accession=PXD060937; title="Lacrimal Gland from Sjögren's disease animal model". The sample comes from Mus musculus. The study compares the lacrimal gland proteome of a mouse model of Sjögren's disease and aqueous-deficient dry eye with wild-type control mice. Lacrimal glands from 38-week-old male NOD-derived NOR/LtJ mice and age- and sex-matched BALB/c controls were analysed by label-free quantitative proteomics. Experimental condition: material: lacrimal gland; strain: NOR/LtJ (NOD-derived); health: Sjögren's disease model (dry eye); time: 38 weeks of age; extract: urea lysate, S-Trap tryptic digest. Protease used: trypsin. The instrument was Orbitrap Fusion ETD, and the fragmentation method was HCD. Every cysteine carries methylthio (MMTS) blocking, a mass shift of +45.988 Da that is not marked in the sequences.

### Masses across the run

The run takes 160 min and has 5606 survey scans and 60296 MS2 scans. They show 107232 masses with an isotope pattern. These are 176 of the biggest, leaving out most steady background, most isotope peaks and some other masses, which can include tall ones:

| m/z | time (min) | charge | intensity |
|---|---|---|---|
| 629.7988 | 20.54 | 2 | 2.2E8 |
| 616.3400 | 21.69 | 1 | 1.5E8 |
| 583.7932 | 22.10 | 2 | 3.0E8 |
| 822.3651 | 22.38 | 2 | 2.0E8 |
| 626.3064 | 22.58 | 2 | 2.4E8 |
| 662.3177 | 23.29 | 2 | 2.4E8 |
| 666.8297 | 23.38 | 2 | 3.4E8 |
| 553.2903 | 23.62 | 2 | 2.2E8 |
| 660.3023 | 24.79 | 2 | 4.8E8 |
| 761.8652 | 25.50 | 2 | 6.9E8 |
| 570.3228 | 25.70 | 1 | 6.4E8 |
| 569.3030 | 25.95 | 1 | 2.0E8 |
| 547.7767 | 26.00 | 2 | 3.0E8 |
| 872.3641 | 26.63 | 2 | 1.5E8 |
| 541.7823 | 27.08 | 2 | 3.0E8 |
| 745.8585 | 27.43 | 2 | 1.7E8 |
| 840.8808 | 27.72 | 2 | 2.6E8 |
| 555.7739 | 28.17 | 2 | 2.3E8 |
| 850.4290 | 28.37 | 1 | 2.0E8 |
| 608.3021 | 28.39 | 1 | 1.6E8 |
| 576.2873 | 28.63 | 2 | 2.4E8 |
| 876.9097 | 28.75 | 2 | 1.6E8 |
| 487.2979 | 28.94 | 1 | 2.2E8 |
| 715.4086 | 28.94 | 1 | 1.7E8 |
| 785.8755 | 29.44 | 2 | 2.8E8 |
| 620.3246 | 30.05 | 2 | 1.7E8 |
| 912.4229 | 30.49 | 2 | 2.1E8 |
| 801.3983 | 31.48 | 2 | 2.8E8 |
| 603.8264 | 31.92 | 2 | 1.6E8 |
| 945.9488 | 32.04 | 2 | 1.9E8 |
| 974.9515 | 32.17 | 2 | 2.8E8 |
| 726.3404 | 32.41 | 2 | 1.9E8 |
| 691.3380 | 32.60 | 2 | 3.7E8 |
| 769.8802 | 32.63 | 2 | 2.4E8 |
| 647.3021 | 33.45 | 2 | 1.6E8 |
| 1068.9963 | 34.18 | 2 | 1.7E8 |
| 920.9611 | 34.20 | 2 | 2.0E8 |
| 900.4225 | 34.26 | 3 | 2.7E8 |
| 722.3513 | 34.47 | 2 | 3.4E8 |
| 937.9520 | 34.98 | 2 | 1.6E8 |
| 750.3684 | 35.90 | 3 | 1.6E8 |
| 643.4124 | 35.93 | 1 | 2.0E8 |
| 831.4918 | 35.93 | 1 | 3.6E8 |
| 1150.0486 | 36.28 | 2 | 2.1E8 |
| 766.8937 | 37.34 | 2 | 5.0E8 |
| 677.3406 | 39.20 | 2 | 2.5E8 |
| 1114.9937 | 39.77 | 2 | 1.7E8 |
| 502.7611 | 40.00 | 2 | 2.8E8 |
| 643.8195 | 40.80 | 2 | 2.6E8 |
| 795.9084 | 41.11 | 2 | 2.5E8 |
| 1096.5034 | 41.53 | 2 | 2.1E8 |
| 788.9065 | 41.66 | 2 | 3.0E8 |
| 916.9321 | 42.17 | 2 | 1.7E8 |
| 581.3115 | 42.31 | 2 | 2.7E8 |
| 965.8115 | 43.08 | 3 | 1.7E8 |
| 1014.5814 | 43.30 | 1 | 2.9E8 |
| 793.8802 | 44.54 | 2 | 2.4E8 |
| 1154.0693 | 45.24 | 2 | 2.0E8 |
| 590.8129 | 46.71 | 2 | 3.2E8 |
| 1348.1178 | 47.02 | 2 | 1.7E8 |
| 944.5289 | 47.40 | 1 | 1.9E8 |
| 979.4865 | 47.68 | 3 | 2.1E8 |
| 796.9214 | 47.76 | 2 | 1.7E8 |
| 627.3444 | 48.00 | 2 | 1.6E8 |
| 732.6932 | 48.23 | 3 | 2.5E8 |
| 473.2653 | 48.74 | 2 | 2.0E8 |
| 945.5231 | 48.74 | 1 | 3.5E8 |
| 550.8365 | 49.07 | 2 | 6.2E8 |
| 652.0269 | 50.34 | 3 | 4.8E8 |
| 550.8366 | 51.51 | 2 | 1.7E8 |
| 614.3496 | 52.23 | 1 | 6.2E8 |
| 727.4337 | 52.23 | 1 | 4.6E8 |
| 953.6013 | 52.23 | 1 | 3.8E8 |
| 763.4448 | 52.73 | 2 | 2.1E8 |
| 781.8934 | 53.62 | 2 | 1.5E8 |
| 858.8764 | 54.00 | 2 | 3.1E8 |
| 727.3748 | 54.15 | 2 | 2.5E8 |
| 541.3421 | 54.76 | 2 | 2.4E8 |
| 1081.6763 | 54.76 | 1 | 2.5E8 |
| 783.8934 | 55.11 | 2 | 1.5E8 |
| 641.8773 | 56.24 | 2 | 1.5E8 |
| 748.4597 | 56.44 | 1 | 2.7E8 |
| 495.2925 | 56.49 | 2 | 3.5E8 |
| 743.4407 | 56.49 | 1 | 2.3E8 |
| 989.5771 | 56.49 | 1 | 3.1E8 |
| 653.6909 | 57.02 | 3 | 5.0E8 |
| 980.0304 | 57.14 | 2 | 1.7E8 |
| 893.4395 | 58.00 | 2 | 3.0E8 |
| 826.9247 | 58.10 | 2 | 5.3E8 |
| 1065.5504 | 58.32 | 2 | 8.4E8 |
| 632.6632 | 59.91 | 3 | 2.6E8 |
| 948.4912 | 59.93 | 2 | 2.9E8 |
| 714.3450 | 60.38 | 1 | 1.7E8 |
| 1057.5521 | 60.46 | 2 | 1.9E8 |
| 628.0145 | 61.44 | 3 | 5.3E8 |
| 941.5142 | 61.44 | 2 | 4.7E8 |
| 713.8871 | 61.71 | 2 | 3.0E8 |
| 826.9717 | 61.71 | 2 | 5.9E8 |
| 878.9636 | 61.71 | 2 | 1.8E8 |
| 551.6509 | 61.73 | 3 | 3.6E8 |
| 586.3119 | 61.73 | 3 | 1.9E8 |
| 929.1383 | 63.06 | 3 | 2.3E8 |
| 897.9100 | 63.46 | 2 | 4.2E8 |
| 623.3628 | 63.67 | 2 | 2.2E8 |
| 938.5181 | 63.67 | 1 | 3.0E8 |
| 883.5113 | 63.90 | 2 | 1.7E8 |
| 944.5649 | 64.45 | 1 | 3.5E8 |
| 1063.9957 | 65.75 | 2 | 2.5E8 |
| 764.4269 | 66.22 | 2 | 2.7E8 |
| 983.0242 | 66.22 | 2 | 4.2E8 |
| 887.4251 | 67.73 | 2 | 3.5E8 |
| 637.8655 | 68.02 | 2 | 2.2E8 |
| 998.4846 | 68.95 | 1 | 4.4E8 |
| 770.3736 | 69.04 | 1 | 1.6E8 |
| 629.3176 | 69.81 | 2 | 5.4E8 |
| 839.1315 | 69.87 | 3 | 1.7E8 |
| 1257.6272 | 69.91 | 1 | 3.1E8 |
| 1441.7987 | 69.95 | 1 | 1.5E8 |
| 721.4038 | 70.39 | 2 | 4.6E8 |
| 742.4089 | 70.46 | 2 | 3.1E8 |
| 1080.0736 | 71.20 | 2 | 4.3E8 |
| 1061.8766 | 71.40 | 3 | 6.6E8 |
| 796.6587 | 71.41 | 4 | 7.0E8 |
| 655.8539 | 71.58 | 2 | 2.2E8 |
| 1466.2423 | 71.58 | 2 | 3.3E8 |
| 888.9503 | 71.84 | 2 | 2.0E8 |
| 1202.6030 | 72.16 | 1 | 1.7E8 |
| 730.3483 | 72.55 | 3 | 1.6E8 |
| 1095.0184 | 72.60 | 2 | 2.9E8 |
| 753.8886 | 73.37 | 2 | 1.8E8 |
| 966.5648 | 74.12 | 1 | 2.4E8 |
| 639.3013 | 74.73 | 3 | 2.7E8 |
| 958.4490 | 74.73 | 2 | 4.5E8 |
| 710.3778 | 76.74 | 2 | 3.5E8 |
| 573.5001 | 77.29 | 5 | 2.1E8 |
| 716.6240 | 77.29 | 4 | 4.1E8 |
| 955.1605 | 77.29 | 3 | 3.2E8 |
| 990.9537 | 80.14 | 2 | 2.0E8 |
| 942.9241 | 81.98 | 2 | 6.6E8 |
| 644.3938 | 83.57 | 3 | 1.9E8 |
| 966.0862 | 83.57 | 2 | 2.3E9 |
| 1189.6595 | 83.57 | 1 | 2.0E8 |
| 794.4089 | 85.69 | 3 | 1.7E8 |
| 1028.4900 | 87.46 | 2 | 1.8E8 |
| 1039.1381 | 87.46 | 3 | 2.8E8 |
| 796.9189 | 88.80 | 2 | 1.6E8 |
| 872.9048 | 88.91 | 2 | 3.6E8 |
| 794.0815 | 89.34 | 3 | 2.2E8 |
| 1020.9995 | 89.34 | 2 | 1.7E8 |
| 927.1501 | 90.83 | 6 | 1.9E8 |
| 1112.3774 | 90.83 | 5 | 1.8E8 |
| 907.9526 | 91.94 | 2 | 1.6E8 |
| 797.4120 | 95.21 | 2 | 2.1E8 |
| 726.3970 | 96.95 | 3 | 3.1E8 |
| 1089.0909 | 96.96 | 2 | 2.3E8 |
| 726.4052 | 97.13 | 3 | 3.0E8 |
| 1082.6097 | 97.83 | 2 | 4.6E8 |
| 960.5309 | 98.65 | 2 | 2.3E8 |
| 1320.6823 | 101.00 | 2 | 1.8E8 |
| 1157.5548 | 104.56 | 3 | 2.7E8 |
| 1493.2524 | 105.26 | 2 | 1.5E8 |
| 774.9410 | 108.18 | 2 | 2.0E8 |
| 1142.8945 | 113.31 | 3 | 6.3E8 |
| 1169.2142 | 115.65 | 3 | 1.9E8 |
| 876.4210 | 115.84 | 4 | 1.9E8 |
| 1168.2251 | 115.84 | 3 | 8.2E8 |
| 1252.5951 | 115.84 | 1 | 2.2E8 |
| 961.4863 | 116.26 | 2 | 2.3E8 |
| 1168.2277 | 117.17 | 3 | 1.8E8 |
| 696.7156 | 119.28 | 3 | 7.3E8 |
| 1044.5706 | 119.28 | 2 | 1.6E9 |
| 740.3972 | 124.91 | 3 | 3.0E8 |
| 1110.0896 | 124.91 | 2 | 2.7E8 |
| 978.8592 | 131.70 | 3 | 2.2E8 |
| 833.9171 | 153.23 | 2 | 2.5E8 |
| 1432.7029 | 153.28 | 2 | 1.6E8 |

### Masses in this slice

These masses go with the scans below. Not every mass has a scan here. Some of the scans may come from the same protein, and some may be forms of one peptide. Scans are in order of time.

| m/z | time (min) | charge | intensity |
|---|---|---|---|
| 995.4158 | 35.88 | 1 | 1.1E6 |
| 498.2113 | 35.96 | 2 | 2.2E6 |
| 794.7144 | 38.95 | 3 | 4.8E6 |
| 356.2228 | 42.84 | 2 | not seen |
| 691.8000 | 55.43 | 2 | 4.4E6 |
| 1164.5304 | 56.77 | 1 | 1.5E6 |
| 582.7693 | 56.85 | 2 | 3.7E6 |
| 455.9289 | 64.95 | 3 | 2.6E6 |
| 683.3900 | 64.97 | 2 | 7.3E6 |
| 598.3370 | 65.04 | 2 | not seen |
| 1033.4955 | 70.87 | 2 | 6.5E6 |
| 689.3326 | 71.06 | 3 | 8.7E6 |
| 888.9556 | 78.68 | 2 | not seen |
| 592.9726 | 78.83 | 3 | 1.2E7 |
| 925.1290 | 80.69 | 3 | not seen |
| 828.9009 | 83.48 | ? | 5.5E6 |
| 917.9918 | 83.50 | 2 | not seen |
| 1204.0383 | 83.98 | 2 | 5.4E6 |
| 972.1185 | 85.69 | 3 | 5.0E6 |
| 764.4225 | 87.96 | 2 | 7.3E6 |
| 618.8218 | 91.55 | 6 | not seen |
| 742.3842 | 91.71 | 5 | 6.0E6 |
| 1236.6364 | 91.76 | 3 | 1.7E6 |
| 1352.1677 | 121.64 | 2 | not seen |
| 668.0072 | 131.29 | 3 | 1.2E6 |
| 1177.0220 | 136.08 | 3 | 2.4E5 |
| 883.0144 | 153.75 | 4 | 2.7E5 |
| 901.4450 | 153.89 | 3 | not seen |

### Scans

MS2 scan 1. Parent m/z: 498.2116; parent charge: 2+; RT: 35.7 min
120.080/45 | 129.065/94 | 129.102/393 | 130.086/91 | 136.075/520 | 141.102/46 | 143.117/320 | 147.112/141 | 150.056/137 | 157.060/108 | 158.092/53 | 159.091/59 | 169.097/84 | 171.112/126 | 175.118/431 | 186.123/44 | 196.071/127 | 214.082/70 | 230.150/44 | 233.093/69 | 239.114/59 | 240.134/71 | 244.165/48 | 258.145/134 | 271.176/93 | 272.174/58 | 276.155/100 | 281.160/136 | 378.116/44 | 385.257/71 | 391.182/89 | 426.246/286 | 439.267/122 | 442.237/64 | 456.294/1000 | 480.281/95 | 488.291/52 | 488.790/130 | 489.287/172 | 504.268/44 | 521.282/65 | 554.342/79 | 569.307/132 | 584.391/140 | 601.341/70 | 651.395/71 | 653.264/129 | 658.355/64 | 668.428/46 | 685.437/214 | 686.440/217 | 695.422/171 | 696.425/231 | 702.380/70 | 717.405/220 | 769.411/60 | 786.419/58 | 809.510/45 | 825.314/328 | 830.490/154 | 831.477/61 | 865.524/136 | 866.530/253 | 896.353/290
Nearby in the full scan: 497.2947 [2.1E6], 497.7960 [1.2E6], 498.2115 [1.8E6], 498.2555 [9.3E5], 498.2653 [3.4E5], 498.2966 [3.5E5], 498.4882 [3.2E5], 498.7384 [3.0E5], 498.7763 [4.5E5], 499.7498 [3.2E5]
Hits: {"VAGDCLDEK": "very high"}
Protein: Leucine-rich repeat-containing protein 59 (Lrrc59, Q922Q8)
Ion assignments:
| m/z | ion |
|---|---|
| 129.102 | y1-H2O |
| 130.086 | y1-NH3 |
| 143.117 | a2 |
| 147.112 | y1 |
| 171.112 | b2 |
| 258.145 | y2-H2O |
| 276.155 | y2 |
| 391.182 | y3 |
| 504.268 | y4 |
| 653.264 | y5 |
| 825.314 | y7 |
| 896.353 | y8 |

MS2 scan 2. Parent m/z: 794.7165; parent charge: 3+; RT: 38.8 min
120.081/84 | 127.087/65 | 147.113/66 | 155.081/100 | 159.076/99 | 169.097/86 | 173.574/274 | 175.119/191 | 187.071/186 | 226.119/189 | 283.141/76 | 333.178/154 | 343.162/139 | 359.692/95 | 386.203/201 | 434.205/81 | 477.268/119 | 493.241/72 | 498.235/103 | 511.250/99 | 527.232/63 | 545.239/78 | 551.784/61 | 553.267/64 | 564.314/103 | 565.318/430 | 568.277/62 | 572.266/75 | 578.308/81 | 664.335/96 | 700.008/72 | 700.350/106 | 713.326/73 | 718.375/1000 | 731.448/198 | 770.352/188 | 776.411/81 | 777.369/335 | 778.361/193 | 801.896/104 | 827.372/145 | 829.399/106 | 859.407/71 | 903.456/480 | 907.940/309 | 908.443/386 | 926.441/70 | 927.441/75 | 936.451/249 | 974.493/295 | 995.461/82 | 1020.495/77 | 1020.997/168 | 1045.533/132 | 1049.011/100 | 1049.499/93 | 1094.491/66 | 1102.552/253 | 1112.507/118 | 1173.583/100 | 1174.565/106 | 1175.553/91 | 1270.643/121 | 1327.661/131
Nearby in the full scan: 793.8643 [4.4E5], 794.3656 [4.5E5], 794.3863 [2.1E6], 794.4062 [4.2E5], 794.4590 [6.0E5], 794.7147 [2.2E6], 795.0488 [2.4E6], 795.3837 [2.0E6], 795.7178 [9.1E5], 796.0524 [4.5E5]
Hits: {"GPEVQGLPEVETREDEEQNVK": "very low"}
Ion assignments:
| m/z | ion |
|---|---|
| 127.087 | a2 |
| 147.113 | y1 |
| 155.081 | b2 |
| 493.241 | b5-H2O |
| 511.250 | b5 |
| 568.277 | b6 |
| 664.335 | b7-NH3 |
| 700.350 | y18+++ |
| 907.940 | y15++ |
| 908.443 | y15++ isotope |
| 927.441 | y16-H2O++ |
| 936.451 | y16++ |

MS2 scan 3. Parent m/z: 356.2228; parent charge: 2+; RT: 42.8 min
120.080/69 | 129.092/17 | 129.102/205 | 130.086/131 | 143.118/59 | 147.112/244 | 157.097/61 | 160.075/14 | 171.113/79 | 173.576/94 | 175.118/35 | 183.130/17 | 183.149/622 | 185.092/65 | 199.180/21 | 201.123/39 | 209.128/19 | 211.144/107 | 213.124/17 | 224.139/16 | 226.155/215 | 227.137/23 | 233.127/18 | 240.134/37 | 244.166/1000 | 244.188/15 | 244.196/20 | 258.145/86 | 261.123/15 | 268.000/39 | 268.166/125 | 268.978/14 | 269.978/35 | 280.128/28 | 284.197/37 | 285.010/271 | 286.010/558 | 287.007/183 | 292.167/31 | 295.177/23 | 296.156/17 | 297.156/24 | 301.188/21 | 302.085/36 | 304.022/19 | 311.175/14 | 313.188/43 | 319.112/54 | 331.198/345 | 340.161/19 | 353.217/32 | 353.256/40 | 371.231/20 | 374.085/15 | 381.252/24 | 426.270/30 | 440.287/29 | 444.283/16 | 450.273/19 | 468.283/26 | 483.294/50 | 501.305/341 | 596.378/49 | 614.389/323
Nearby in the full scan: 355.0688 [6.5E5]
Hits: unassigned

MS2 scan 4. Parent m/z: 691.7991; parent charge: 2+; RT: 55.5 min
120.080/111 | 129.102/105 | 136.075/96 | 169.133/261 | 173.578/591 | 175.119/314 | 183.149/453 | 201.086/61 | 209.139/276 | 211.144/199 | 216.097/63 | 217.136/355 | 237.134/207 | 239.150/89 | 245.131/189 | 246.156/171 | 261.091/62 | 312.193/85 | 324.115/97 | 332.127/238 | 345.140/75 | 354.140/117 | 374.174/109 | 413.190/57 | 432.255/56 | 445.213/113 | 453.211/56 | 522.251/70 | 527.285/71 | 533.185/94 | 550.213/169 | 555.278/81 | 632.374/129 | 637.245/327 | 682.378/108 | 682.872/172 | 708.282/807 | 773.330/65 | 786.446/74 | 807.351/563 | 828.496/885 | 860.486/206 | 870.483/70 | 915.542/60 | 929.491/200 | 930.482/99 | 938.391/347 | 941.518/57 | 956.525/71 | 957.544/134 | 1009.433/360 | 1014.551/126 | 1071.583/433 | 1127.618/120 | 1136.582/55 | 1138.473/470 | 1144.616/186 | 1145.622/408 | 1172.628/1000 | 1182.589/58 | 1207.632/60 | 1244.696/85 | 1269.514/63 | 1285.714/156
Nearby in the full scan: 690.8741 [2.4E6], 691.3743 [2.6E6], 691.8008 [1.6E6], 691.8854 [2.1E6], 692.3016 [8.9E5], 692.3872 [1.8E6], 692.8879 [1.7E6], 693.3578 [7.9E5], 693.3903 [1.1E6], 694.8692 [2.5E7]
Hits: {"IMEAMVASPECR": "very high"}
Protein: ABPBG12 (Scgb2b12, S4R2L0)
Ion assignments:
| m/z | ion |
|---|---|
| 175.119 | y1 |
| 217.136 | a2 |
| 245.131 | b2 |
| 324.115 | y2 |
| 332.127 | internal MEA |
| 374.174 | b3 |
| 445.213 | b4 |
| 533.185 | y4-NH3 |
| 550.213 | y4 |
| 637.245 | y5 |
| 708.282 | y6 |
| 807.351 | y7 |
| 938.391 | y8 |
| 1009.433 | y9 |
| 1138.473 | y10 |
| 1269.514 | y11 |

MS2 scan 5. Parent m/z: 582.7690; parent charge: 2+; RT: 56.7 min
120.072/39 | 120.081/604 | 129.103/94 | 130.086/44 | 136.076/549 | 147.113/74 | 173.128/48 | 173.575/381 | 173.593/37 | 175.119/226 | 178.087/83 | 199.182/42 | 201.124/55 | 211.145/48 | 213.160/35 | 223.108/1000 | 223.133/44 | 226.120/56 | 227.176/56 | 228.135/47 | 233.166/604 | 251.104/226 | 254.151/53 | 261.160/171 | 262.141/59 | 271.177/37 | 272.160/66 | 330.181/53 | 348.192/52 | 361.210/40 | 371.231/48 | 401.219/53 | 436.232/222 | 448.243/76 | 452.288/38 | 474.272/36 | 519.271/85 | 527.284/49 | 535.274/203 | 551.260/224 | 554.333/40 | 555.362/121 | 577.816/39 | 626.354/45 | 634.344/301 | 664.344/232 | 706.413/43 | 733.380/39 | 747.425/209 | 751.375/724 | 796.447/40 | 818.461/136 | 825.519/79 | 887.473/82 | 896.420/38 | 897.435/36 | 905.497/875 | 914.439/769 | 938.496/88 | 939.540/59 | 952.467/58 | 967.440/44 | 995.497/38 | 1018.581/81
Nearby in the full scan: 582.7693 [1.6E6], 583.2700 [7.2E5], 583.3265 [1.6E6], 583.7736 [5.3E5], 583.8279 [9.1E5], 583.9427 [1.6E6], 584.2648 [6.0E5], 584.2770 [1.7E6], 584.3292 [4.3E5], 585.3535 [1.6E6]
Hits: {"SYYSLDNFR": "very high"}
Protein: ABPBG12 (Scgb2b12, S4R2L0)
Ion assignments:
| m/z | ion |
|---|---|
| 120.081 | F immonium |
| 136.076 | Y immonium |
| 173.128 | internal SL-CO |
| 175.119 | y1 |
| 201.124 | internal SL |
| 223.108 | a2 |
| 251.104 | b2 |
| 436.232 | y3 |
| 551.260 | y4 |
| 664.344 | y5 |
| 751.375 | y6 |
| 914.439 | y7 |
Probable co-eluting peptide: FLSAIVSSVDK [z=2] - y1 147.113, b2 261.160, y2 262.141, b3 348.192, y3 361.210, y4 448.243, y5 535.274, y6 634.344, y7 747.425, y8 818.461, y9 905.497, y10 1018.581

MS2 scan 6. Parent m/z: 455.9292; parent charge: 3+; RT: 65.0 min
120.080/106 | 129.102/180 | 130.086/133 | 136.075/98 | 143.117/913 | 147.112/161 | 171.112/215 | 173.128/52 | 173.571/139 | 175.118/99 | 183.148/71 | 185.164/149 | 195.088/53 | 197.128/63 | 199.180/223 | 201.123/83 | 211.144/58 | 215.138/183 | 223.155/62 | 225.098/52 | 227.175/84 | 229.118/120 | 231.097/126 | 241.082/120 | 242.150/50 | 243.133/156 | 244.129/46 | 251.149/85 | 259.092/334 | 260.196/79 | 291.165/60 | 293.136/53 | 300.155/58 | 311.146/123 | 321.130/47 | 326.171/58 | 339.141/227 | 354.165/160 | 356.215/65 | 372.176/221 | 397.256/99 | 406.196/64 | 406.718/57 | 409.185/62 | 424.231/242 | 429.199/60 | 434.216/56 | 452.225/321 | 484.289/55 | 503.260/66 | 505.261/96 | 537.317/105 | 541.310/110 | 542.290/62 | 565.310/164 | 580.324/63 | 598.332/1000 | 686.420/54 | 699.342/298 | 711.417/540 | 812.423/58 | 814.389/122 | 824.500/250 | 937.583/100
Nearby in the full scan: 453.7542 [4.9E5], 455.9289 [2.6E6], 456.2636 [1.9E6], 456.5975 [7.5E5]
Hits: {"GLEELLIGGSHLK": "very high"}
Protein: Collagen alpha-1(VI) chain (Col6a1, Q04857)
Ion assignments:
| m/z | ion |
|---|---|
| 129.102 | y1-H2O |
| 130.086 | y1-NH3 |
| 143.117 | a2 |
| 147.112 | y1 |
| 171.112 | b2 |
| 199.180 | internal LL-CO |
| 215.138 | internal LE-CO |
| 223.155 | internal HL-CO |
| 225.098 | internal SH |
| 227.175 | internal LL |
| 231.097 | internal EE-CO |
| 241.082 | internal EE-H2O |
| 243.133 | internal LE |
| 251.149 | internal HL |
| 259.092 | internal EE |
| 260.196 | y2 |
| 300.155 | b3 |
| 339.141 | internal GGSH |
| 354.165 | internal LEE-H2O |
| 356.215 | y7++ |
| 372.176 | internal LEE |
| 397.256 | y3 |
| 429.199 | b4 |
| 484.289 | y4 |
| 541.310 | y5 |
| 580.324 | y6-H2O |
| 598.332 | y6 |
| 711.417 | y7 |
| 824.500 | y8 |
| 937.583 | y9 |

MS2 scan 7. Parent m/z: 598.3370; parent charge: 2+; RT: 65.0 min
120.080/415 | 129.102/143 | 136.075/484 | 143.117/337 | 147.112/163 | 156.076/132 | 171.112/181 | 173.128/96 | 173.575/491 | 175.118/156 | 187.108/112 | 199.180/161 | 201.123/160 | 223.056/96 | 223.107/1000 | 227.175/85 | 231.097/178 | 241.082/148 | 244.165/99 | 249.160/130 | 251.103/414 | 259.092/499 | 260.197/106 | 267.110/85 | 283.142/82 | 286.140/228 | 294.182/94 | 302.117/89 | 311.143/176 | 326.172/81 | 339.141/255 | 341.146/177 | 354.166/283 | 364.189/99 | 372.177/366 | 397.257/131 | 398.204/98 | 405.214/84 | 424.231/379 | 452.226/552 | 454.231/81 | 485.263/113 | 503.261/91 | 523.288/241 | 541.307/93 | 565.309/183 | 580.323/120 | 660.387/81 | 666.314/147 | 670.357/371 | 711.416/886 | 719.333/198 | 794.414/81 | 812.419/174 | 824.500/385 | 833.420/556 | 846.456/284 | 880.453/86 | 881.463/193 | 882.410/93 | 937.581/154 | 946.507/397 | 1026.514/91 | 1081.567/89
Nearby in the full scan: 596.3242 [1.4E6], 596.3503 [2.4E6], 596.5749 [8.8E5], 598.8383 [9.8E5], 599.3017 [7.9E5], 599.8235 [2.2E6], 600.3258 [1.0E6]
Relative to scan 6, this peptide measures about 170.11 Da lighter. Recurring here: scan 6's y1, y2, y3, y5, y7, y8 and y9. Shifted by that mass: scan 6's b4 to 259.092 (b2 here).
Hits: {"EELLIGGSHLK": "very high"}
Protein: Collagen alpha-1(VI) chain (Col6a1, Q04857)
Ion assignments:
| m/z | ion |
|---|---|
| 129.102 | y1-H2O |
| 147.112 | y1 |
| 231.097 | a2 |
| 241.082 | b2-H2O |
| 259.092 | b2 |
| 260.197 | y2 |
| 339.141 | internal GGSH |
| 354.166 | b3-H2O |
| 372.177 | b3 |
| 397.257 | y3 |
| 485.263 | b4 |
| 541.307 | y5 |
| 711.416 | y7 |
| 824.500 | y8 |
| 937.581 | y9 |

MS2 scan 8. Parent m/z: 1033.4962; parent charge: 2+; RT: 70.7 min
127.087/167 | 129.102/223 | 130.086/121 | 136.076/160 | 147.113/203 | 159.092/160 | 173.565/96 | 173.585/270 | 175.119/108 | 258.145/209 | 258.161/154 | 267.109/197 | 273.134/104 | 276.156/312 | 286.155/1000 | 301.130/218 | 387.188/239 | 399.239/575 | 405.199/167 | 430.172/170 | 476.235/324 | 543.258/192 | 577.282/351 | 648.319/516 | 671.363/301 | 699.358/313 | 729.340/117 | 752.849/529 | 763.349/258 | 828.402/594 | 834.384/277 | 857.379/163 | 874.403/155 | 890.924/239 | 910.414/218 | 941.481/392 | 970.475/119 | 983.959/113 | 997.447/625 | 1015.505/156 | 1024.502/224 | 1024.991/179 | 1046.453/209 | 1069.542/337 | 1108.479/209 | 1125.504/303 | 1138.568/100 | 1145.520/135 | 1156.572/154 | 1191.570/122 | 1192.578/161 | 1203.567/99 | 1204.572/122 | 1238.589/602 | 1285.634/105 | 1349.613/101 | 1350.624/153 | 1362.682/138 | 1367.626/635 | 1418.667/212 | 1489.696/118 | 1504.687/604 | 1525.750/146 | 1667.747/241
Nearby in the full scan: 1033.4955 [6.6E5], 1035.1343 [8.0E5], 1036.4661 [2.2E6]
Hits: {"VWLYHELQSFDATAEEK": "very high"}
Protein: ABPBG12 (Scgb2b12, S4R2L0)
Ion assignments:
| m/z | ion |
|---|---|
| 129.102 | y1-H2O |
| 130.086 | y1-NH3 |
| 136.076 | Y immonium |
| 147.113 | y1 |
| 159.092 | W immonium |
| 258.145 | y2-H2O |
| 258.161 | a2 |
| 267.109 | internal HE |
| 273.134 | internal YH-CO |
| 276.156 | y2 |
| 286.155 | b2 |
| 301.130 | internal YH |
| 387.188 | y3-H2O |
| 399.239 | b3 |
| 405.199 | y3 |
| 430.172 | internal YHE |
| 476.235 | y4 |
| 543.258 | internal LYHE |
| 577.282 | y5 |
| 648.319 | y6 |
| 671.363 | a5 |
| 699.358 | b5 |
| 752.849 | y13++ |
| 763.349 | y7 |
| 828.402 | b6 |
| 834.384 | y14++ |
| 890.924 | y15++ |
| 910.414 | y8 |
| 941.481 | b7 |
| 983.959 | y16++ |
| 997.447 | y9 |
| 1024.502 | prec-H2O++ |
| 1024.991 | prec-NH3++ |
| 1069.542 | b8 |
| 1108.479 | y10-NH3 |
| 1125.504 | y10 |
| 1138.568 | b9-H2O |
| 1156.572 | b9 |
| 1238.589 | y11 |
| 1285.634 | b10-H2O |
| 1349.613 | y12-H2O |
| 1350.624 | y12-H2O isotope |
| 1367.626 | y12 |
| 1418.667 | b11 |
| 1489.696 | b12 |
| 1504.687 | y13 |
| 1667.747 | y14 |

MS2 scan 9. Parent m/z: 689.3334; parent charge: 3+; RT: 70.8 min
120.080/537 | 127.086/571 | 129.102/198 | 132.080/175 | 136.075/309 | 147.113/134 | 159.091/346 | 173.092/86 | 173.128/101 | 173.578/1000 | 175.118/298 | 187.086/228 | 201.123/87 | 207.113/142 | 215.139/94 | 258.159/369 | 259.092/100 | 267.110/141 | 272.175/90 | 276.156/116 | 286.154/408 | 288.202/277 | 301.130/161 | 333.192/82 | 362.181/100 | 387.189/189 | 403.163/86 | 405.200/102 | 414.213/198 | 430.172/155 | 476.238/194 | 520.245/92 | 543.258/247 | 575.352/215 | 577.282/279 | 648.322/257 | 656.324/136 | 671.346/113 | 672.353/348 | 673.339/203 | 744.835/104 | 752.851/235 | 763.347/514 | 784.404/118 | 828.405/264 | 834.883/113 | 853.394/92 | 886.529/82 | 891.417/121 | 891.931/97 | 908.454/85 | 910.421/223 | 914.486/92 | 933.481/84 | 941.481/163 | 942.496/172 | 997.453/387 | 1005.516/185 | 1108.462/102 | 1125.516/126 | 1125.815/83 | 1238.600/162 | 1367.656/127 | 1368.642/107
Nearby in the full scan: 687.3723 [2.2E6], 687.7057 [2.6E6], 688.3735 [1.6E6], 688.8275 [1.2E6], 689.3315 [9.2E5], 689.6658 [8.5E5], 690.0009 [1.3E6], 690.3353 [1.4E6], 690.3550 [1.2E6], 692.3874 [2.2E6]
The same neutral mass as scan 8, in a different charge state and at about the same time. Shared peaks include that scan's y6, y7, y8, y9, y10, y11, y12 and y13++.
Hits: {"VWLYHELQSFDATAEEK": "very high"}
Protein: ABPBG12 (Scgb2b12, S4R2L0)
Ion assignments:
| m/z | ion |
|---|---|
| 120.080 | F immonium |
| 129.102 | y1-H2O |
| 136.075 | Y immonium |
| 147.113 | y1 |
| 159.091 | W immonium |
| 173.092 | internal AT |
| 258.159 | a2 |
| 259.092 | internal EE |
| 267.110 | internal HE |
| 276.156 | y2 |
| 286.154 | b2 |
| 301.130 | internal YH |
| 387.189 | y3-H2O |
| 405.200 | y3 |
| 414.213 | internal LYH |
| 430.172 | internal YHE |
| 476.238 | y4 |
| 543.258 | internal LYHE |
| 577.282 | y5 |
| 648.322 | y6 |
| 752.851 | y13++ |
| 763.347 | y7 |
| 828.405 | b6 |
| 910.421 | y8 |
| 941.481 | b7 |
| 997.453 | y9 |
| 1108.462 | y10-NH3 |
| 1125.516 | y10 |
| 1238.600 | y11 |
| 1367.656 | y12 |

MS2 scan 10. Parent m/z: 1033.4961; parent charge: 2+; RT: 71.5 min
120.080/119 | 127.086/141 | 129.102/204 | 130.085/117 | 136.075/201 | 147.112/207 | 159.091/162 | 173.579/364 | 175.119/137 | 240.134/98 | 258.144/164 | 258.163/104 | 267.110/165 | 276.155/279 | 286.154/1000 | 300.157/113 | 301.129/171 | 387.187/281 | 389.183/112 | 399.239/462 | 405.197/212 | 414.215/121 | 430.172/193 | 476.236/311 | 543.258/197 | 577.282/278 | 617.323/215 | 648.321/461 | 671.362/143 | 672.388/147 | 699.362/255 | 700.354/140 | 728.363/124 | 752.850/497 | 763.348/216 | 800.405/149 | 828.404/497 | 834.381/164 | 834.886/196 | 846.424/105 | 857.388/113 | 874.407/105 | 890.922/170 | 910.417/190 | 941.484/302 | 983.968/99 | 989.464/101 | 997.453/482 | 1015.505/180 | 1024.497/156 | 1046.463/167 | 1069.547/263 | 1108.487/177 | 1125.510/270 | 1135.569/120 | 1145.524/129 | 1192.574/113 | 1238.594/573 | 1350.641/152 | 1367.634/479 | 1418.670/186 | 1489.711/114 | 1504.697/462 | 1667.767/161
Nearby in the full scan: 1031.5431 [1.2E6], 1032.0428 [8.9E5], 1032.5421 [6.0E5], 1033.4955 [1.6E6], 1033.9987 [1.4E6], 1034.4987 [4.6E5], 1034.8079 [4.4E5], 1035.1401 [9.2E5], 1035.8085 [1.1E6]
Same precursor as scan 8. The peaks in common include scan 8's y11, y12, y13, y13++, y14, y14++, y15++ and y16++.
Hits: {"VWLYHELQSFDATAEEK": "very high"}
Protein: ABPBG12 (Scgb2b12, S4R2L0)
Ion assignments:
| m/z | ion |
|---|---|
| 120.080 | F immonium |
| 129.102 | y1-H2O |
| 130.085 | y1-NH3 |
| 136.075 | Y immonium |
| 147.112 | y1 |
| 159.091 | W immonium |
| 258.144 | y2-H2O |
| 258.163 | a2 |
| 267.110 | internal HE |
| 276.155 | y2 |
| 286.154 | b2 |
| 301.129 | internal YH |
| 387.187 | y3-H2O |
| 399.239 | b3 |
| 405.197 | y3 |
| 414.215 | internal LYH |
| 430.172 | internal YHE |
| 476.236 | y4 |
| 543.258 | internal LYHE |
| 577.282 | y5 |
| 648.321 | y6 |
| 671.362 | a5 |
| 699.362 | b5 |
| 752.850 | y13++ |
| 763.348 | y7 |
| 800.405 | a6 |
| 828.404 | b6 |
| 834.381 | y14++ |
| 834.886 | y14++ isotope |
| 890.922 | y15++ |
| 910.417 | y8 |
| 941.484 | b7 |
| 983.968 | y16++ |
| 997.453 | y9 |
| 1024.497 | prec-H2O++ |
| 1069.547 | b8 |
| 1108.487 | y10-NH3 |
| 1125.510 | y10 |
| 1238.594 | y11 |
| 1367.634 | y12 |
| 1418.670 | b11 |
| 1489.711 | b12 |
| 1504.697 | y13 |
| 1667.767 | y14 |

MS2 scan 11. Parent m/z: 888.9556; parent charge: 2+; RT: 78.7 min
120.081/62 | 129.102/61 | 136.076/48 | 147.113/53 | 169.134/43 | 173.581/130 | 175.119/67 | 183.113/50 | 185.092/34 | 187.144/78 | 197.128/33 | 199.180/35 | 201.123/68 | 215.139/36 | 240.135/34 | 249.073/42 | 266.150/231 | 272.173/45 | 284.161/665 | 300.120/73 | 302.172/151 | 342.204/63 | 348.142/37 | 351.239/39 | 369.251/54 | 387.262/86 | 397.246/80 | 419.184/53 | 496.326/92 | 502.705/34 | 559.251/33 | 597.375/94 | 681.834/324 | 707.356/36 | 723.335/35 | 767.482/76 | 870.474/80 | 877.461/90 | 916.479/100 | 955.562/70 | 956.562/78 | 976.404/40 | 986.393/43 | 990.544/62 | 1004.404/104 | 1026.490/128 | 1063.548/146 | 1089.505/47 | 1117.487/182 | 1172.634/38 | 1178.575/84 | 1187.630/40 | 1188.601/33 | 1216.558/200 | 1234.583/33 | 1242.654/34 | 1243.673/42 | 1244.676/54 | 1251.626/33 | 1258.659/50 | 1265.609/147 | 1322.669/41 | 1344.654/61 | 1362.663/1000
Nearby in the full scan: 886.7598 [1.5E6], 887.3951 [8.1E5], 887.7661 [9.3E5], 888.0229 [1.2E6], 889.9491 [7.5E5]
Hits: {"LSTLPSDFCGLTHLVK": "very high"}
Protein: Leucine-rich repeat-containing protein 59 (Lrrc59, Q922Q8)
Ion assignments:
| m/z | ion |
|---|---|
| 120.081 | F immonium |
| 129.102 | y1-H2O |
| 147.113 | y1 |
| 183.113 | b2-H2O |
| 185.092 | internal PS |
| 187.144 | internal TL-CO |
| 197.128 | internal TL-H2O |
| 201.123 | b2 |
| 215.139 | internal TL |
| 284.161 | b3-H2O |
| 300.120 | internal PSD |
| 302.172 | b3 |
| 397.246 | b4-H2O |
| 496.326 | y4 |
| 597.375 | y5 |
| 681.834 | y12++ |
| 767.482 | y7 |
| 916.479 | y8 |
| 1063.548 | y9 |
| 1178.575 | y10 |
| 1265.609 | y11 |
| 1344.654 | y12-H2O |
| 1362.663 | y12 |

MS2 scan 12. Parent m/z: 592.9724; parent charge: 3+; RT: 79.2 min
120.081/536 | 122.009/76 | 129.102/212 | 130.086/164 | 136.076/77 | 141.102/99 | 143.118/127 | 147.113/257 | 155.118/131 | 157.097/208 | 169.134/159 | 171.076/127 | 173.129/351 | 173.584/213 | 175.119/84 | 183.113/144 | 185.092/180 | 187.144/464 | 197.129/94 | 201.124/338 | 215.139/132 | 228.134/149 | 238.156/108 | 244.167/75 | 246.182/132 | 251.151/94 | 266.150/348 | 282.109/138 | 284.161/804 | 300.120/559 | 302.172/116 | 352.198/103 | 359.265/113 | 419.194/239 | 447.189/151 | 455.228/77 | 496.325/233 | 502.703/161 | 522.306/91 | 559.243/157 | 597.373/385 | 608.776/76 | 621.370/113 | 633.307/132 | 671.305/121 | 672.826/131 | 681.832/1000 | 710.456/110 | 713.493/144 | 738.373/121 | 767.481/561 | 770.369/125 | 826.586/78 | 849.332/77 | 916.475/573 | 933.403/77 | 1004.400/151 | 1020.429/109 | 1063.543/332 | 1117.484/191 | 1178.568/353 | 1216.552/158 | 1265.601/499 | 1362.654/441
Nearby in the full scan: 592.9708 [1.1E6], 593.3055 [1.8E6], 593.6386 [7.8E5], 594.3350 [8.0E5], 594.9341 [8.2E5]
The same neutral mass as scan 11, in a different charge state. Shared peaks include scan 11's y5, y7, y8, y9, y10, y11, y12 and y12++.
Hits: {"LSTLPSDFCGLTHLVK": "very high"}
Protein: Leucine-rich repeat-containing protein 59 (Lrrc59, Q922Q8)
Ion assignments:
| m/z | ion |
|---|---|
| 120.081 | F immonium |
| 129.102 | y1-H2O |
| 130.086 | y1-NH3 |
| 147.113 | y1 |
| 157.097 | internal PS-CO |
| 173.129 | a2 |
| 183.113 | b2-H2O |
| 185.092 | internal PS |
| 187.144 | internal TL-CO |
| 197.129 | internal TL-H2O |
| 201.124 | b2 |
| 215.139 | internal TL |
| 246.182 | y2 |
| 251.151 | internal HL |
| 282.109 | internal PSD-H2O |
| 284.161 | b3-H2O |
| 300.120 | internal PSD |
| 302.172 | b3 |
| 352.198 | internal LTH |
| 359.265 | y3 |
| 447.189 | internal PSDF |
| 496.325 | y4 |
| 597.373 | y5 |
| 633.307 | y11++ |
| 672.826 | y12-H2O++ |
| 681.832 | y12++ |
| 710.456 | y6 |
| 738.373 | y13++ |
| 767.481 | y7 |
| 916.475 | y8 |
| 1063.543 | y9 |
| 1178.568 | y10 |
| 1265.601 | y11 |
| 1362.654 | y12 |

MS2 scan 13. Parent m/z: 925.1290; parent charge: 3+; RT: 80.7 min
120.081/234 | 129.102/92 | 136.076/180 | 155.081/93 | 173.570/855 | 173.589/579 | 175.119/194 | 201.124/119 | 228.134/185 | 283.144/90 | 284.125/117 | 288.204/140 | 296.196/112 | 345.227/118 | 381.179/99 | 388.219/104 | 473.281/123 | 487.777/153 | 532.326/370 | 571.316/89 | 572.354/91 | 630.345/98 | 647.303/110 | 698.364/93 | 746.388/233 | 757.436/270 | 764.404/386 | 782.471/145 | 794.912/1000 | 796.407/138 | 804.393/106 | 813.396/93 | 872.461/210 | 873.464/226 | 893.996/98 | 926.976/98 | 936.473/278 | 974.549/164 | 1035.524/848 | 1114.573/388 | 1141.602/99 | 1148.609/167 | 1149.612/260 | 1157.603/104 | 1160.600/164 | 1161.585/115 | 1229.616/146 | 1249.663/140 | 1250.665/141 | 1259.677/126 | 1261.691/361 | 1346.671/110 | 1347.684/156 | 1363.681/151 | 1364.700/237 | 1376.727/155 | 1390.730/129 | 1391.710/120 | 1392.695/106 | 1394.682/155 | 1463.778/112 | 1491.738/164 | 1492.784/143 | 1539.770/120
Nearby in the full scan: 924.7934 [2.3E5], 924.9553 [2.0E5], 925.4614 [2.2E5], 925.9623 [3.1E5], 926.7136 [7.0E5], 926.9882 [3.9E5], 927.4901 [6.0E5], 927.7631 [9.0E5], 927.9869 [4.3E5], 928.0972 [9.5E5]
Hits: {"VTGLHQQPLCTSVNTIYDNAVQGLR": "very high"}
Protein: Leucine-rich repeat-containing protein 59 (Lrrc59, Q922Q8)
Ion assignments:
| m/z | ion |
|---|---|
| 136.076 | Y immonium |
| 175.119 | y1 |
| 201.124 | b2 |
| 288.204 | y2 |
| 345.227 | y3 |
| 473.281 | y4 |
| 487.777 | b9++ |
| 572.354 | y5 |
| 647.303 | b12-H2O++ |
| 746.388 | b7-H2O |
| 757.436 | y7 |
| 764.404 | b7 |
| 804.393 | b15-H2O++ |
| 813.396 | b15++ |
| 872.461 | y8 |
| 873.464 | y8 isotope |
| 974.549 | b9 |
| 1035.524 | y9 |
| 1148.609 | y10 |
| 1249.663 | y11 |
| 1250.665 | y11 isotope |
| 1346.671 | y12-NH3 |
| 1347.684 | y12-NH3 isotope |
| 1392.695 | b13-H2O |

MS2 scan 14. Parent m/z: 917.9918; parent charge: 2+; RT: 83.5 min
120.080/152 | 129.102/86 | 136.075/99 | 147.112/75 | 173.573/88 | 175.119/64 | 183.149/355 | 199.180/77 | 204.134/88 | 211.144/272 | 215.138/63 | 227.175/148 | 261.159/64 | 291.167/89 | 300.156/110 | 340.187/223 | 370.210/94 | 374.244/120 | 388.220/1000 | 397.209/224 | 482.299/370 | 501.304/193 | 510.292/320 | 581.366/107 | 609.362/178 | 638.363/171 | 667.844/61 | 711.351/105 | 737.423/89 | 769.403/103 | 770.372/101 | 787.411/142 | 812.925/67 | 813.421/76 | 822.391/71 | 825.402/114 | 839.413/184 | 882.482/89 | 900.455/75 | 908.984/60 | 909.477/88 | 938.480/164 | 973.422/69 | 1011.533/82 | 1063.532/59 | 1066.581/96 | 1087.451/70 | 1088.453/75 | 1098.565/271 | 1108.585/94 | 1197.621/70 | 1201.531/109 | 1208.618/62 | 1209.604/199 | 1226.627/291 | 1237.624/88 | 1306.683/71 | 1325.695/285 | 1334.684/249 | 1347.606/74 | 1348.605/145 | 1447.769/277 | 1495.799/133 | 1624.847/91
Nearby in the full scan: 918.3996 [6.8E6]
Hits: {"PLEGLVQSELMHLPSGK": "very high"}
Protein: Phenylalanine--tRNA ligase alpha subunit (Farsa, Q8C0C7)
Ion assignments:
| m/z | ion |
|---|---|
| 129.102 | y1-H2O |
| 147.112 | y1 |
| 183.149 | a2 |
| 204.134 | y2 |
| 211.144 | b2 |
| 291.167 | y3 |
| 300.156 | internal LEG |
| 340.187 | b3 |
| 370.210 | y4-H2O |
| 388.220 | y4 |
| 397.209 | b4 |
| 482.299 | a5 |
| 501.304 | y5 |
| 510.292 | b5 |
| 581.366 | a6 |
| 609.362 | b6 |
| 638.363 | y6 |
| 667.844 | b12++ |
| 737.423 | b7 |
| 769.403 | y7 |
| 812.925 | y15++ |
| 813.421 | y15++ isotope |
| 882.482 | y8 |
| 908.984 | prec-H2O++ |
| 909.477 | prec-NH3++ |
| 1011.533 | y9 |
| 1066.581 | b10 |
| 1098.565 | y10 |
| 1197.621 | b11 |
| 1208.618 | y11-H2O |
| 1209.604 | y11-NH3 |
| 1226.627 | y11 |
| 1306.683 | a12 |
| 1325.695 | y12 |
| 1334.684 | b12 |
| 1447.769 | b13 |
| 1495.799 | y14 |
| 1624.847 | y15 |

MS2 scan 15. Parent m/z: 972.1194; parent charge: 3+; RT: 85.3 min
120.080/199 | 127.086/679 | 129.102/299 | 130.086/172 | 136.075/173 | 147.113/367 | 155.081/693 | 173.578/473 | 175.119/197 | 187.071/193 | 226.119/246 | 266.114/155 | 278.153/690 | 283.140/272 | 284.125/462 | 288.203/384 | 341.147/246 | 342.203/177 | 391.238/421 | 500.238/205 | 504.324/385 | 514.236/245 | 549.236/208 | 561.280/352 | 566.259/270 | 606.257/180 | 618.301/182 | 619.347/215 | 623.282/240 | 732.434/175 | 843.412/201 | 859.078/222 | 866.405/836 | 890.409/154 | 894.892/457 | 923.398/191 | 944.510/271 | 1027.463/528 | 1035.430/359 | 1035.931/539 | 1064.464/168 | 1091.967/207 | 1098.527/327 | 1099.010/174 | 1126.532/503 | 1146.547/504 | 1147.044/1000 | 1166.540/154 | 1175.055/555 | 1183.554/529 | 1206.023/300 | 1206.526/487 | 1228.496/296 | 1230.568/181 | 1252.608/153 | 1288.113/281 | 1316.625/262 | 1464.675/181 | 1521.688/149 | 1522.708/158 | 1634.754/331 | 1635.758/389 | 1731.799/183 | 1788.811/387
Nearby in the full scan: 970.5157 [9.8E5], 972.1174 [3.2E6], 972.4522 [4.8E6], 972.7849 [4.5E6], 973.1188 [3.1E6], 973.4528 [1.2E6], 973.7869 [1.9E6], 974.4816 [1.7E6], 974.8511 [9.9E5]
Hits: {"GPEGPQGPP(ox)GHVGPP(ox)GPDECEILDIIMK": "moderate"}
Protein: Collagen alpha-1(VI) chain (Col6a1, Q04857), if the peptide is right
Ion assignments:
| m/z | ion |
|---|---|
| 127.086 | a2 |
| 129.102 | y1-H2O |
| 130.086 | y1-NH3 |
| 147.113 | y1 |
| 155.081 | b2 |
| 187.071 | internal EG |
| 226.119 | internal PQ |
| 266.114 | b3-H2O |
| 278.153 | y2 |
| 283.140 | internal GPQ |
| 284.125 | b3 |
| 341.147 | b4 |
| 342.203 | internal ILD |
| 391.238 | y3 |
| 504.324 | y4 |
| 514.236 | b11++ |
| 549.236 | b6-NH3 |
| 561.280 | internal PP(ox)GHVG |
| 566.259 | b6 |
| 606.257 | b7-NH3 |
| 618.301 | y10-NH3++ |
| 619.347 | y5 |
| 623.282 | b7 |
| 732.434 | y6 |
| 866.405 | y15++ |
| 890.409 | b10 |
| 1027.463 | b11 |
| 1035.430 | b21++ |
| 1035.931 | b21++ isotope |
| 1091.967 | b22++ |
| 1126.532 | b12 |
| 1146.547 | y21++ |
| 1147.044 | y21++ isotope |
| 1166.540 | b13-NH3 |
| 1175.055 | y22++ |
| 1183.554 | b13 |
| 1206.023 | b24++ |
| 1206.526 | b24++ isotope |
| 1230.568 | y23-NH3++ |
| 1252.608 | y10 |
| 1464.675 | y12 |
| 1521.688 | y13 |
| 1634.754 | y14 |
| 1635.758 | y14 isotope |
| 1731.799 | y15 |
| 1788.811 | y16 |

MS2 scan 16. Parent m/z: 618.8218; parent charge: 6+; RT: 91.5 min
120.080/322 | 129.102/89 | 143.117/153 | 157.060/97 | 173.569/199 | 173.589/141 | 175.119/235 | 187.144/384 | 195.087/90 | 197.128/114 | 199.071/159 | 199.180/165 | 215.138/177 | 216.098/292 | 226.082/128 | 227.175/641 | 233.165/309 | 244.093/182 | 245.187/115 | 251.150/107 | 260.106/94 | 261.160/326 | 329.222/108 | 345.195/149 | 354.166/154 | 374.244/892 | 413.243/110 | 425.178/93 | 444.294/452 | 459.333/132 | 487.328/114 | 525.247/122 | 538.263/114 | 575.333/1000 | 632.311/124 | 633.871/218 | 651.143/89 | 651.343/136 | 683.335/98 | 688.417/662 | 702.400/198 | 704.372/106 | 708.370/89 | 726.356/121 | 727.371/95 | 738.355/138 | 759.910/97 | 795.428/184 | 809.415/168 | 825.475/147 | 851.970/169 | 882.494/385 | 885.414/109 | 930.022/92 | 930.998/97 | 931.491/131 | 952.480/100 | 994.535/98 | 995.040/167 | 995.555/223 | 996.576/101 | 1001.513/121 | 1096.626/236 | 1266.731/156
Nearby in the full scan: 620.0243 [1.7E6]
Hits: {"NETLDATHLAEFHQIEGVIADHGLTLGHLMGVLR": "high"}
Protein: Phenylalanine--tRNA ligase alpha subunit (Farsa, Q8C0C7)
Ion assignments:
| m/z | ion |
|---|---|
| 120.080 | F immonium |
| 175.119 | y1 |
| 187.144 | internal TL-CO |
| 195.087 | internal HG |
| 197.128 | internal TL-H2O |
| 215.138 | internal TL |
| 216.098 | a2 |
| 226.082 | b2-H2O |
| 244.093 | b2 |
| 251.150 | internal HL |
| 413.243 | y7++ |
| 425.178 | internal DATH |
| 444.294 | y4 |
| 525.247 | b10-NH3++ |
| 575.333 | y5 |
| 633.871 | y12++ |
| 688.417 | y6 |
| 702.400 | y13++ |
| 759.910 | y14++ |
| 795.428 | y15++ |
| 825.475 | y7 |
| 851.970 | y16++ |
| 882.494 | y8 |
| 930.022 | y18++ |
| 994.535 | y19++ |
| 995.040 | y19++ isotope |
| 1096.626 | y10 |
| 1266.731 | y12 |

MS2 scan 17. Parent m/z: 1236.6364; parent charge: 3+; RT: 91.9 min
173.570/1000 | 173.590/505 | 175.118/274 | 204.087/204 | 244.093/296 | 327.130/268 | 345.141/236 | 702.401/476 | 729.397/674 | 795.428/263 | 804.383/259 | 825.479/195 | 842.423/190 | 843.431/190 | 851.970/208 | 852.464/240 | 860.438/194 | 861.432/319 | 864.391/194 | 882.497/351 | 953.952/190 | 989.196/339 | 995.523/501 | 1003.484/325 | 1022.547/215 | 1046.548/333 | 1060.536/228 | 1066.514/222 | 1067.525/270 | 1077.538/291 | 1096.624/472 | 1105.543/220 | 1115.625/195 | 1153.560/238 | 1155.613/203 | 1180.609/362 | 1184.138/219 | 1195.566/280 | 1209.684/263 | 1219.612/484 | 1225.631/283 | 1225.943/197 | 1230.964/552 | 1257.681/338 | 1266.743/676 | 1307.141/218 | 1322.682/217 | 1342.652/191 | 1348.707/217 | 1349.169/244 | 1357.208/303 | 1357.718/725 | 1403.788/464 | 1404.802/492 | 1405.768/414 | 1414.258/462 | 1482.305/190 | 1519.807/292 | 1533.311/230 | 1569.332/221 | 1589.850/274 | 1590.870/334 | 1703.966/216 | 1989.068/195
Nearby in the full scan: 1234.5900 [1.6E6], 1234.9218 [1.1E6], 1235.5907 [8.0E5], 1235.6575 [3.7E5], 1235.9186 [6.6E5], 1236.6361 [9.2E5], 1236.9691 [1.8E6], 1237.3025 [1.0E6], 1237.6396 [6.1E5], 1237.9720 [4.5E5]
The same neutral mass as scan 16, in a different charge state and at about the same time. Recurring here: that scan's y1, y7, y8, y10, y12, y13++, y15++ and y16++.
Hits: {"NETLDATHLAEFHQIEGVIADHGLTLGHLMGVLR": "very high"}
Protein: Phenylalanine--tRNA ligase alpha subunit (Farsa, Q8C0C7)
Ion assignments:
| m/z | ion |
|---|---|
| 175.118 | y1 |
| 244.093 | b2 |
| 327.130 | b3-H2O |
| 345.141 | b3 |
| 702.401 | y13++ |
| 795.428 | y15++ |
| 804.383 | b14++ |
| 825.479 | y7 |
| 851.970 | y16++ |
| 864.391 | b8-H2O |
| 882.497 | y8 |
| 953.952 | b17++ |
| 1003.484 | b18++ |
| 1066.514 | b10 |
| 1067.525 | b10 isotope |
| 1096.624 | y10 |
| 1155.613 | y32+++ |
| 1195.566 | b11 |
| 1230.964 | prec-NH3+++ |
| 1266.743 | y12 |
| 1342.652 | b12 |
| 1348.707 | y25-NH3++ |
| 1357.208 | y25++ |
| 1357.718 | y25++ isotope |
| 1403.788 | y13 |
| 1404.802 | y13 isotope |
| 1482.305 | y27++ |
| 1589.850 | y15 |

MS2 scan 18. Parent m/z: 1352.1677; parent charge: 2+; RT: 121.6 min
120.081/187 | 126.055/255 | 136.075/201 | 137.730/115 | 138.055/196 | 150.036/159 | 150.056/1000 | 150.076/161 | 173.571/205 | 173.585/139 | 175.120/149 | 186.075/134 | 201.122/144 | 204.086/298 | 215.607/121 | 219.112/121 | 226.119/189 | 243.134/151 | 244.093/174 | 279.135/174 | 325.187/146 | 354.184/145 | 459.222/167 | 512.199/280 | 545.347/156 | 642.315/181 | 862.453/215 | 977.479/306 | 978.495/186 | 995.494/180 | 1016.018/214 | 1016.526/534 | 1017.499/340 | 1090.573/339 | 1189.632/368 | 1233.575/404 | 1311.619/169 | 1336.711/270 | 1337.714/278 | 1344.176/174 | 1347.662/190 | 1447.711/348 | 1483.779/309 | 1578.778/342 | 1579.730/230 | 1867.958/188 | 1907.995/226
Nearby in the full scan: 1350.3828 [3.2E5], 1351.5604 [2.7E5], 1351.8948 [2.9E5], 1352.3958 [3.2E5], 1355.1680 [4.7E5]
Hits: {"AIAFQDCPVDLFFVLDTSESVALR as its M+1 isotope": "high"}
Protein: Collagen alpha-1(VI) chain (Col6a1, Q04857)
Ion assignments:
| m/z | ion |
|---|---|
| 120.081 | F immonium |
| 175.120 | y1 |
| 545.347 | y5 |
| 862.453 | y8 |
| 977.479 | y9 |
| 1090.573 | y10 |
| 1189.632 | y11 |
| 1336.711 | y12 |
| 1337.714 | y12 isotope |
| 1483.779 | y13 |
| 1907.995 | y17 |

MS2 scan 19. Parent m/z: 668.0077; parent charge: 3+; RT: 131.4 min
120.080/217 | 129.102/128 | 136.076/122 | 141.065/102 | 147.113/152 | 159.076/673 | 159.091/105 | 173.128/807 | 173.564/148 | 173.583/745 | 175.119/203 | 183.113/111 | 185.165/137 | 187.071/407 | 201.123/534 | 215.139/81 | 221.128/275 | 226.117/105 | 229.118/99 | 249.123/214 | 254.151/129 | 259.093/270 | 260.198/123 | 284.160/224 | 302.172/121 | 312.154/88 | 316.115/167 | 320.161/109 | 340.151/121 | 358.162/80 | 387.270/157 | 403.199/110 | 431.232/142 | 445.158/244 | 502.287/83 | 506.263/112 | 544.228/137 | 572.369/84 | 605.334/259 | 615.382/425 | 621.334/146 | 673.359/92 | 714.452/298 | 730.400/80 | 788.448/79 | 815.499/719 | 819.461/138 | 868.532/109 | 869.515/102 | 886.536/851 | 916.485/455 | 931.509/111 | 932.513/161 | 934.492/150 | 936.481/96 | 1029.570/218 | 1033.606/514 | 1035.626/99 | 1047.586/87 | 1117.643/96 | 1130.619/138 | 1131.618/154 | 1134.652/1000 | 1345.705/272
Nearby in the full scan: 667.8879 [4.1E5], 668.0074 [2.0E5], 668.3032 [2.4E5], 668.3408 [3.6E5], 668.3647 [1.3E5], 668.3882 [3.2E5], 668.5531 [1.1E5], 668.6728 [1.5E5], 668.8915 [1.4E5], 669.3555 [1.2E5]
Hits: unidentified

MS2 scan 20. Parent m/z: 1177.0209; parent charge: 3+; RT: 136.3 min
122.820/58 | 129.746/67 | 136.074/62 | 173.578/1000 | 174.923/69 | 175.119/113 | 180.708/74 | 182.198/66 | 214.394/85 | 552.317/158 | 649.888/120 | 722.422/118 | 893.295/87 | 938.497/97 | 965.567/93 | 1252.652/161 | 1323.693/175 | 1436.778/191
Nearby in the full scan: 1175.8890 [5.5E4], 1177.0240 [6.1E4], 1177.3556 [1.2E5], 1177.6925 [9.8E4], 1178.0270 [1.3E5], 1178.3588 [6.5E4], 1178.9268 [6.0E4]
Hits: {"SIIPVVMAGIIAIYGLVVAVLIANSLTDGITLYR": "low"}
Protein: V-type proton ATPase 16 kDa proteolipid subunit c (Atp6v0c, P63082), if the peptide is right
Ion assignments:
| m/z | ion |
|---|---|
| 136.074 | Y immonium |
| 175.119 | y1 |
| 552.317 | y4 |
| 722.422 | y6 |
| 938.497 | y8 |
| 1252.652 | y11 |
| 1323.693 | y12 |
| 1436.778 | y13 |

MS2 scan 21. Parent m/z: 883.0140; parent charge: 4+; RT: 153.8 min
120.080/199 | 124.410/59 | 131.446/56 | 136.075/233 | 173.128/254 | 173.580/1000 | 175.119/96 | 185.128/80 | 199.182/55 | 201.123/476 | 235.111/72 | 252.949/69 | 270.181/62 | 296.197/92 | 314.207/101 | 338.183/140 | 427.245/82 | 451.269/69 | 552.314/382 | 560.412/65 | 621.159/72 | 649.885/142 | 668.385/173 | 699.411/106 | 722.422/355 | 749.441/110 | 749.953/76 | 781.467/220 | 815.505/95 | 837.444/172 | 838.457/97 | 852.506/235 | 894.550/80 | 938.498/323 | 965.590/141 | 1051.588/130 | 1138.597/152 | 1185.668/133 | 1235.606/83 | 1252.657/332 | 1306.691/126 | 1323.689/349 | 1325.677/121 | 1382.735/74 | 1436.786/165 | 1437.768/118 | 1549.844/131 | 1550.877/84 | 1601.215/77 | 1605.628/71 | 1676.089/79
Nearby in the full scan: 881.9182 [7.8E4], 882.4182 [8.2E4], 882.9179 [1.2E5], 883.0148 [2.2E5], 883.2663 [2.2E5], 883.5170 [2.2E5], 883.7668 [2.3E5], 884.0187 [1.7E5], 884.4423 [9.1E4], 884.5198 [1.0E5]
Hits: {"SIIPVVMAGIIAIYGLVVAVLIANSLTDGITLYR": "high"}
Protein: V-type proton ATPase 16 kDa proteolipid subunit c (Atp6v0c, P63082)
Ion assignments:
| m/z | ion |
|---|---|
| 136.075 | Y immonium |
| 173.128 | a2 |
| 175.119 | y1 |
| 185.128 | internal IA |
| 201.123 | b2 |
| 270.181 | internal GLV |
| 296.197 | b3-H2O |
| 314.207 | b3 |
| 338.183 | y2 |
| 451.269 | y3 |
| 552.314 | y4 |
| 722.422 | y6 |
| 837.444 | y7 |
| 938.498 | y8 |
| 1051.588 | y9 |
| 1138.597 | y10 |
| 1235.606 | y11-NH3 |
| 1252.657 | y11 |
| 1323.689 | y12 |
| 1436.786 | y13 |
| 1549.844 | y14 |
| 1550.877 | y30-H2O++ |

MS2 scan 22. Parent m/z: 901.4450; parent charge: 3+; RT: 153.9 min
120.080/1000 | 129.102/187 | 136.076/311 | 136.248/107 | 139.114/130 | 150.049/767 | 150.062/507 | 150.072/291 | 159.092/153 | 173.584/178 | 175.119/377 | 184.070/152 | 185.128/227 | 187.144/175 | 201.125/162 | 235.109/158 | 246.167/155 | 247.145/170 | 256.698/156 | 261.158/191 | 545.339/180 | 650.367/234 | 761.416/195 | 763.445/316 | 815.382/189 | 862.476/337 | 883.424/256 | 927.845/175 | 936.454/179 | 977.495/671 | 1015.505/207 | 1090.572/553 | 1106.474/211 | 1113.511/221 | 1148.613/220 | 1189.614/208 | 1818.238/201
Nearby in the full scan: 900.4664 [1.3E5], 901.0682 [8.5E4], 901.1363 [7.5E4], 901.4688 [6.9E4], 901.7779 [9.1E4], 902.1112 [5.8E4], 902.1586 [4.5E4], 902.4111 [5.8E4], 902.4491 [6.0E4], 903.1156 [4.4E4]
Hits: {"AIAFQDCPVDLFFVLDTSESVALR": "high"}
Protein: Collagen alpha-1(VI) chain (Col6a1, Q04857)
Ion assignments:
| m/z | ion |
|---|---|
| 120.080 | F immonium |
| 175.119 | y1 |
| 185.128 | b2 |
| 545.339 | y5 |
| 761.416 | y7 |
| 862.476 | y8 |
| 977.495 | y9 |
| 1090.572 | y10 |
| 1106.474 | b10 |

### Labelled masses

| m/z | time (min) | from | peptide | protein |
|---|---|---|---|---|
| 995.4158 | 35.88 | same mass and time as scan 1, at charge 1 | VAGDCLDEK | Lrrc59 |
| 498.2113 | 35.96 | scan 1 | VAGDCLDEK | Lrrc59 |
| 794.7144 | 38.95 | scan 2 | GPEVQGLPEVETREDEEQNVK (only a guess) | - |
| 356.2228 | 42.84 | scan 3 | no label | - |
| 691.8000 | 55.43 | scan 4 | IMEAMVASPECR | Scgb2b12 |
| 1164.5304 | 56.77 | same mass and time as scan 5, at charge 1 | SYYSLDNFR | Scgb2b12 |
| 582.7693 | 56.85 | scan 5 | SYYSLDNFR | Scgb2b12 |
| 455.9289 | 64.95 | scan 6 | GLEELLIGGSHLK | Col6a1 |
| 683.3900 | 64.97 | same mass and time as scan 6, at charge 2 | GLEELLIGGSHLK | Col6a1 |
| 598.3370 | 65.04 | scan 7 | EELLIGGSHLK | Col6a1 |
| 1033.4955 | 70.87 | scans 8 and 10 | VWLYHELQSFDATAEEK | Scgb2b12 |
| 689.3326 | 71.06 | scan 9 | VWLYHELQSFDATAEEK | Scgb2b12 |
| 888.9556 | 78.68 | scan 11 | LSTLPSDFCGLTHLVK | Lrrc59 |
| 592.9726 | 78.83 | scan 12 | LSTLPSDFCGLTHLVK | Lrrc59 |
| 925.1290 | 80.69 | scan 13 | VTGLHQQPLCTSVNTIYDNAVQGLR | Lrrc59 |
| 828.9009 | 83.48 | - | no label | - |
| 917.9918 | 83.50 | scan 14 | PLEGLVQSELMHLPSGK | Farsa |
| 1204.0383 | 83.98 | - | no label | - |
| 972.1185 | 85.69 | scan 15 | GPEGPQGPP(ox)GHVGPP(ox)GPDECEILDIIMK (uncertain) | Col6a1, if the peptide is right |
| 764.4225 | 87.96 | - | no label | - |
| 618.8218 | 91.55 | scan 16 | NETLDATHLAEFHQIEGVIADHGLTLGHLMGVLR | Farsa |
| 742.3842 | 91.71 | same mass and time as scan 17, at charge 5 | NETLDATHLAEFHQIEGVIADHGLTLGHLMGVLR | Farsa |
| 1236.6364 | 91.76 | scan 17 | NETLDATHLAEFHQIEGVIADHGLTLGHLMGVLR | Farsa |
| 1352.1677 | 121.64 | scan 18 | AIAFQDCPVDLFFVLDTSESVALR as its M+1 isotope | Col6a1 |
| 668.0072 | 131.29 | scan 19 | no label | - |
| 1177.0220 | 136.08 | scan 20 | SIIPVVMAGIIAIYGLVVAVLIANSLTDGITLYR (uncertain) | Atp6v0c, if the peptide is right |
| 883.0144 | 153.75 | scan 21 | SIIPVVMAGIIAIYGLVVAVLIANSLTDGITLYR | Atp6v0c |
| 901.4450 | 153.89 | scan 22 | AIAFQDCPVDLFFVLDTSESVALR | Col6a1 |

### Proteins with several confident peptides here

- Scans 1, 11, 12 and 13: 3 peptides of Leucine-rich repeat-containing protein 59 (Lrrc59, Q922Q8). These scans cover residues 51-66, 127-135 and 268-292 of its 307 residues.
- Scans 4, 5, 8, 9 and 10: 3 peptides of ABPBG12 (Scgb2b12, S4R2L0). These scans cover residues 40-56 and 80-100 of its 112 residues.
- Scans 6, 7, 18 and 22: 3 peptides of Collagen alpha-1(VI) chain (Col6a1, Q04857). These scans cover residues 27-50 and 135-147 of its 1025 residues. Scan 15 may belong here too.
- Scans 14, 16 and 17: 2 peptides of Phenylalanine--tRNA ligase alpha subunit (Farsa, Q8C0C7). These scans cover residues 85-101 and 359-392 of its 508 residues.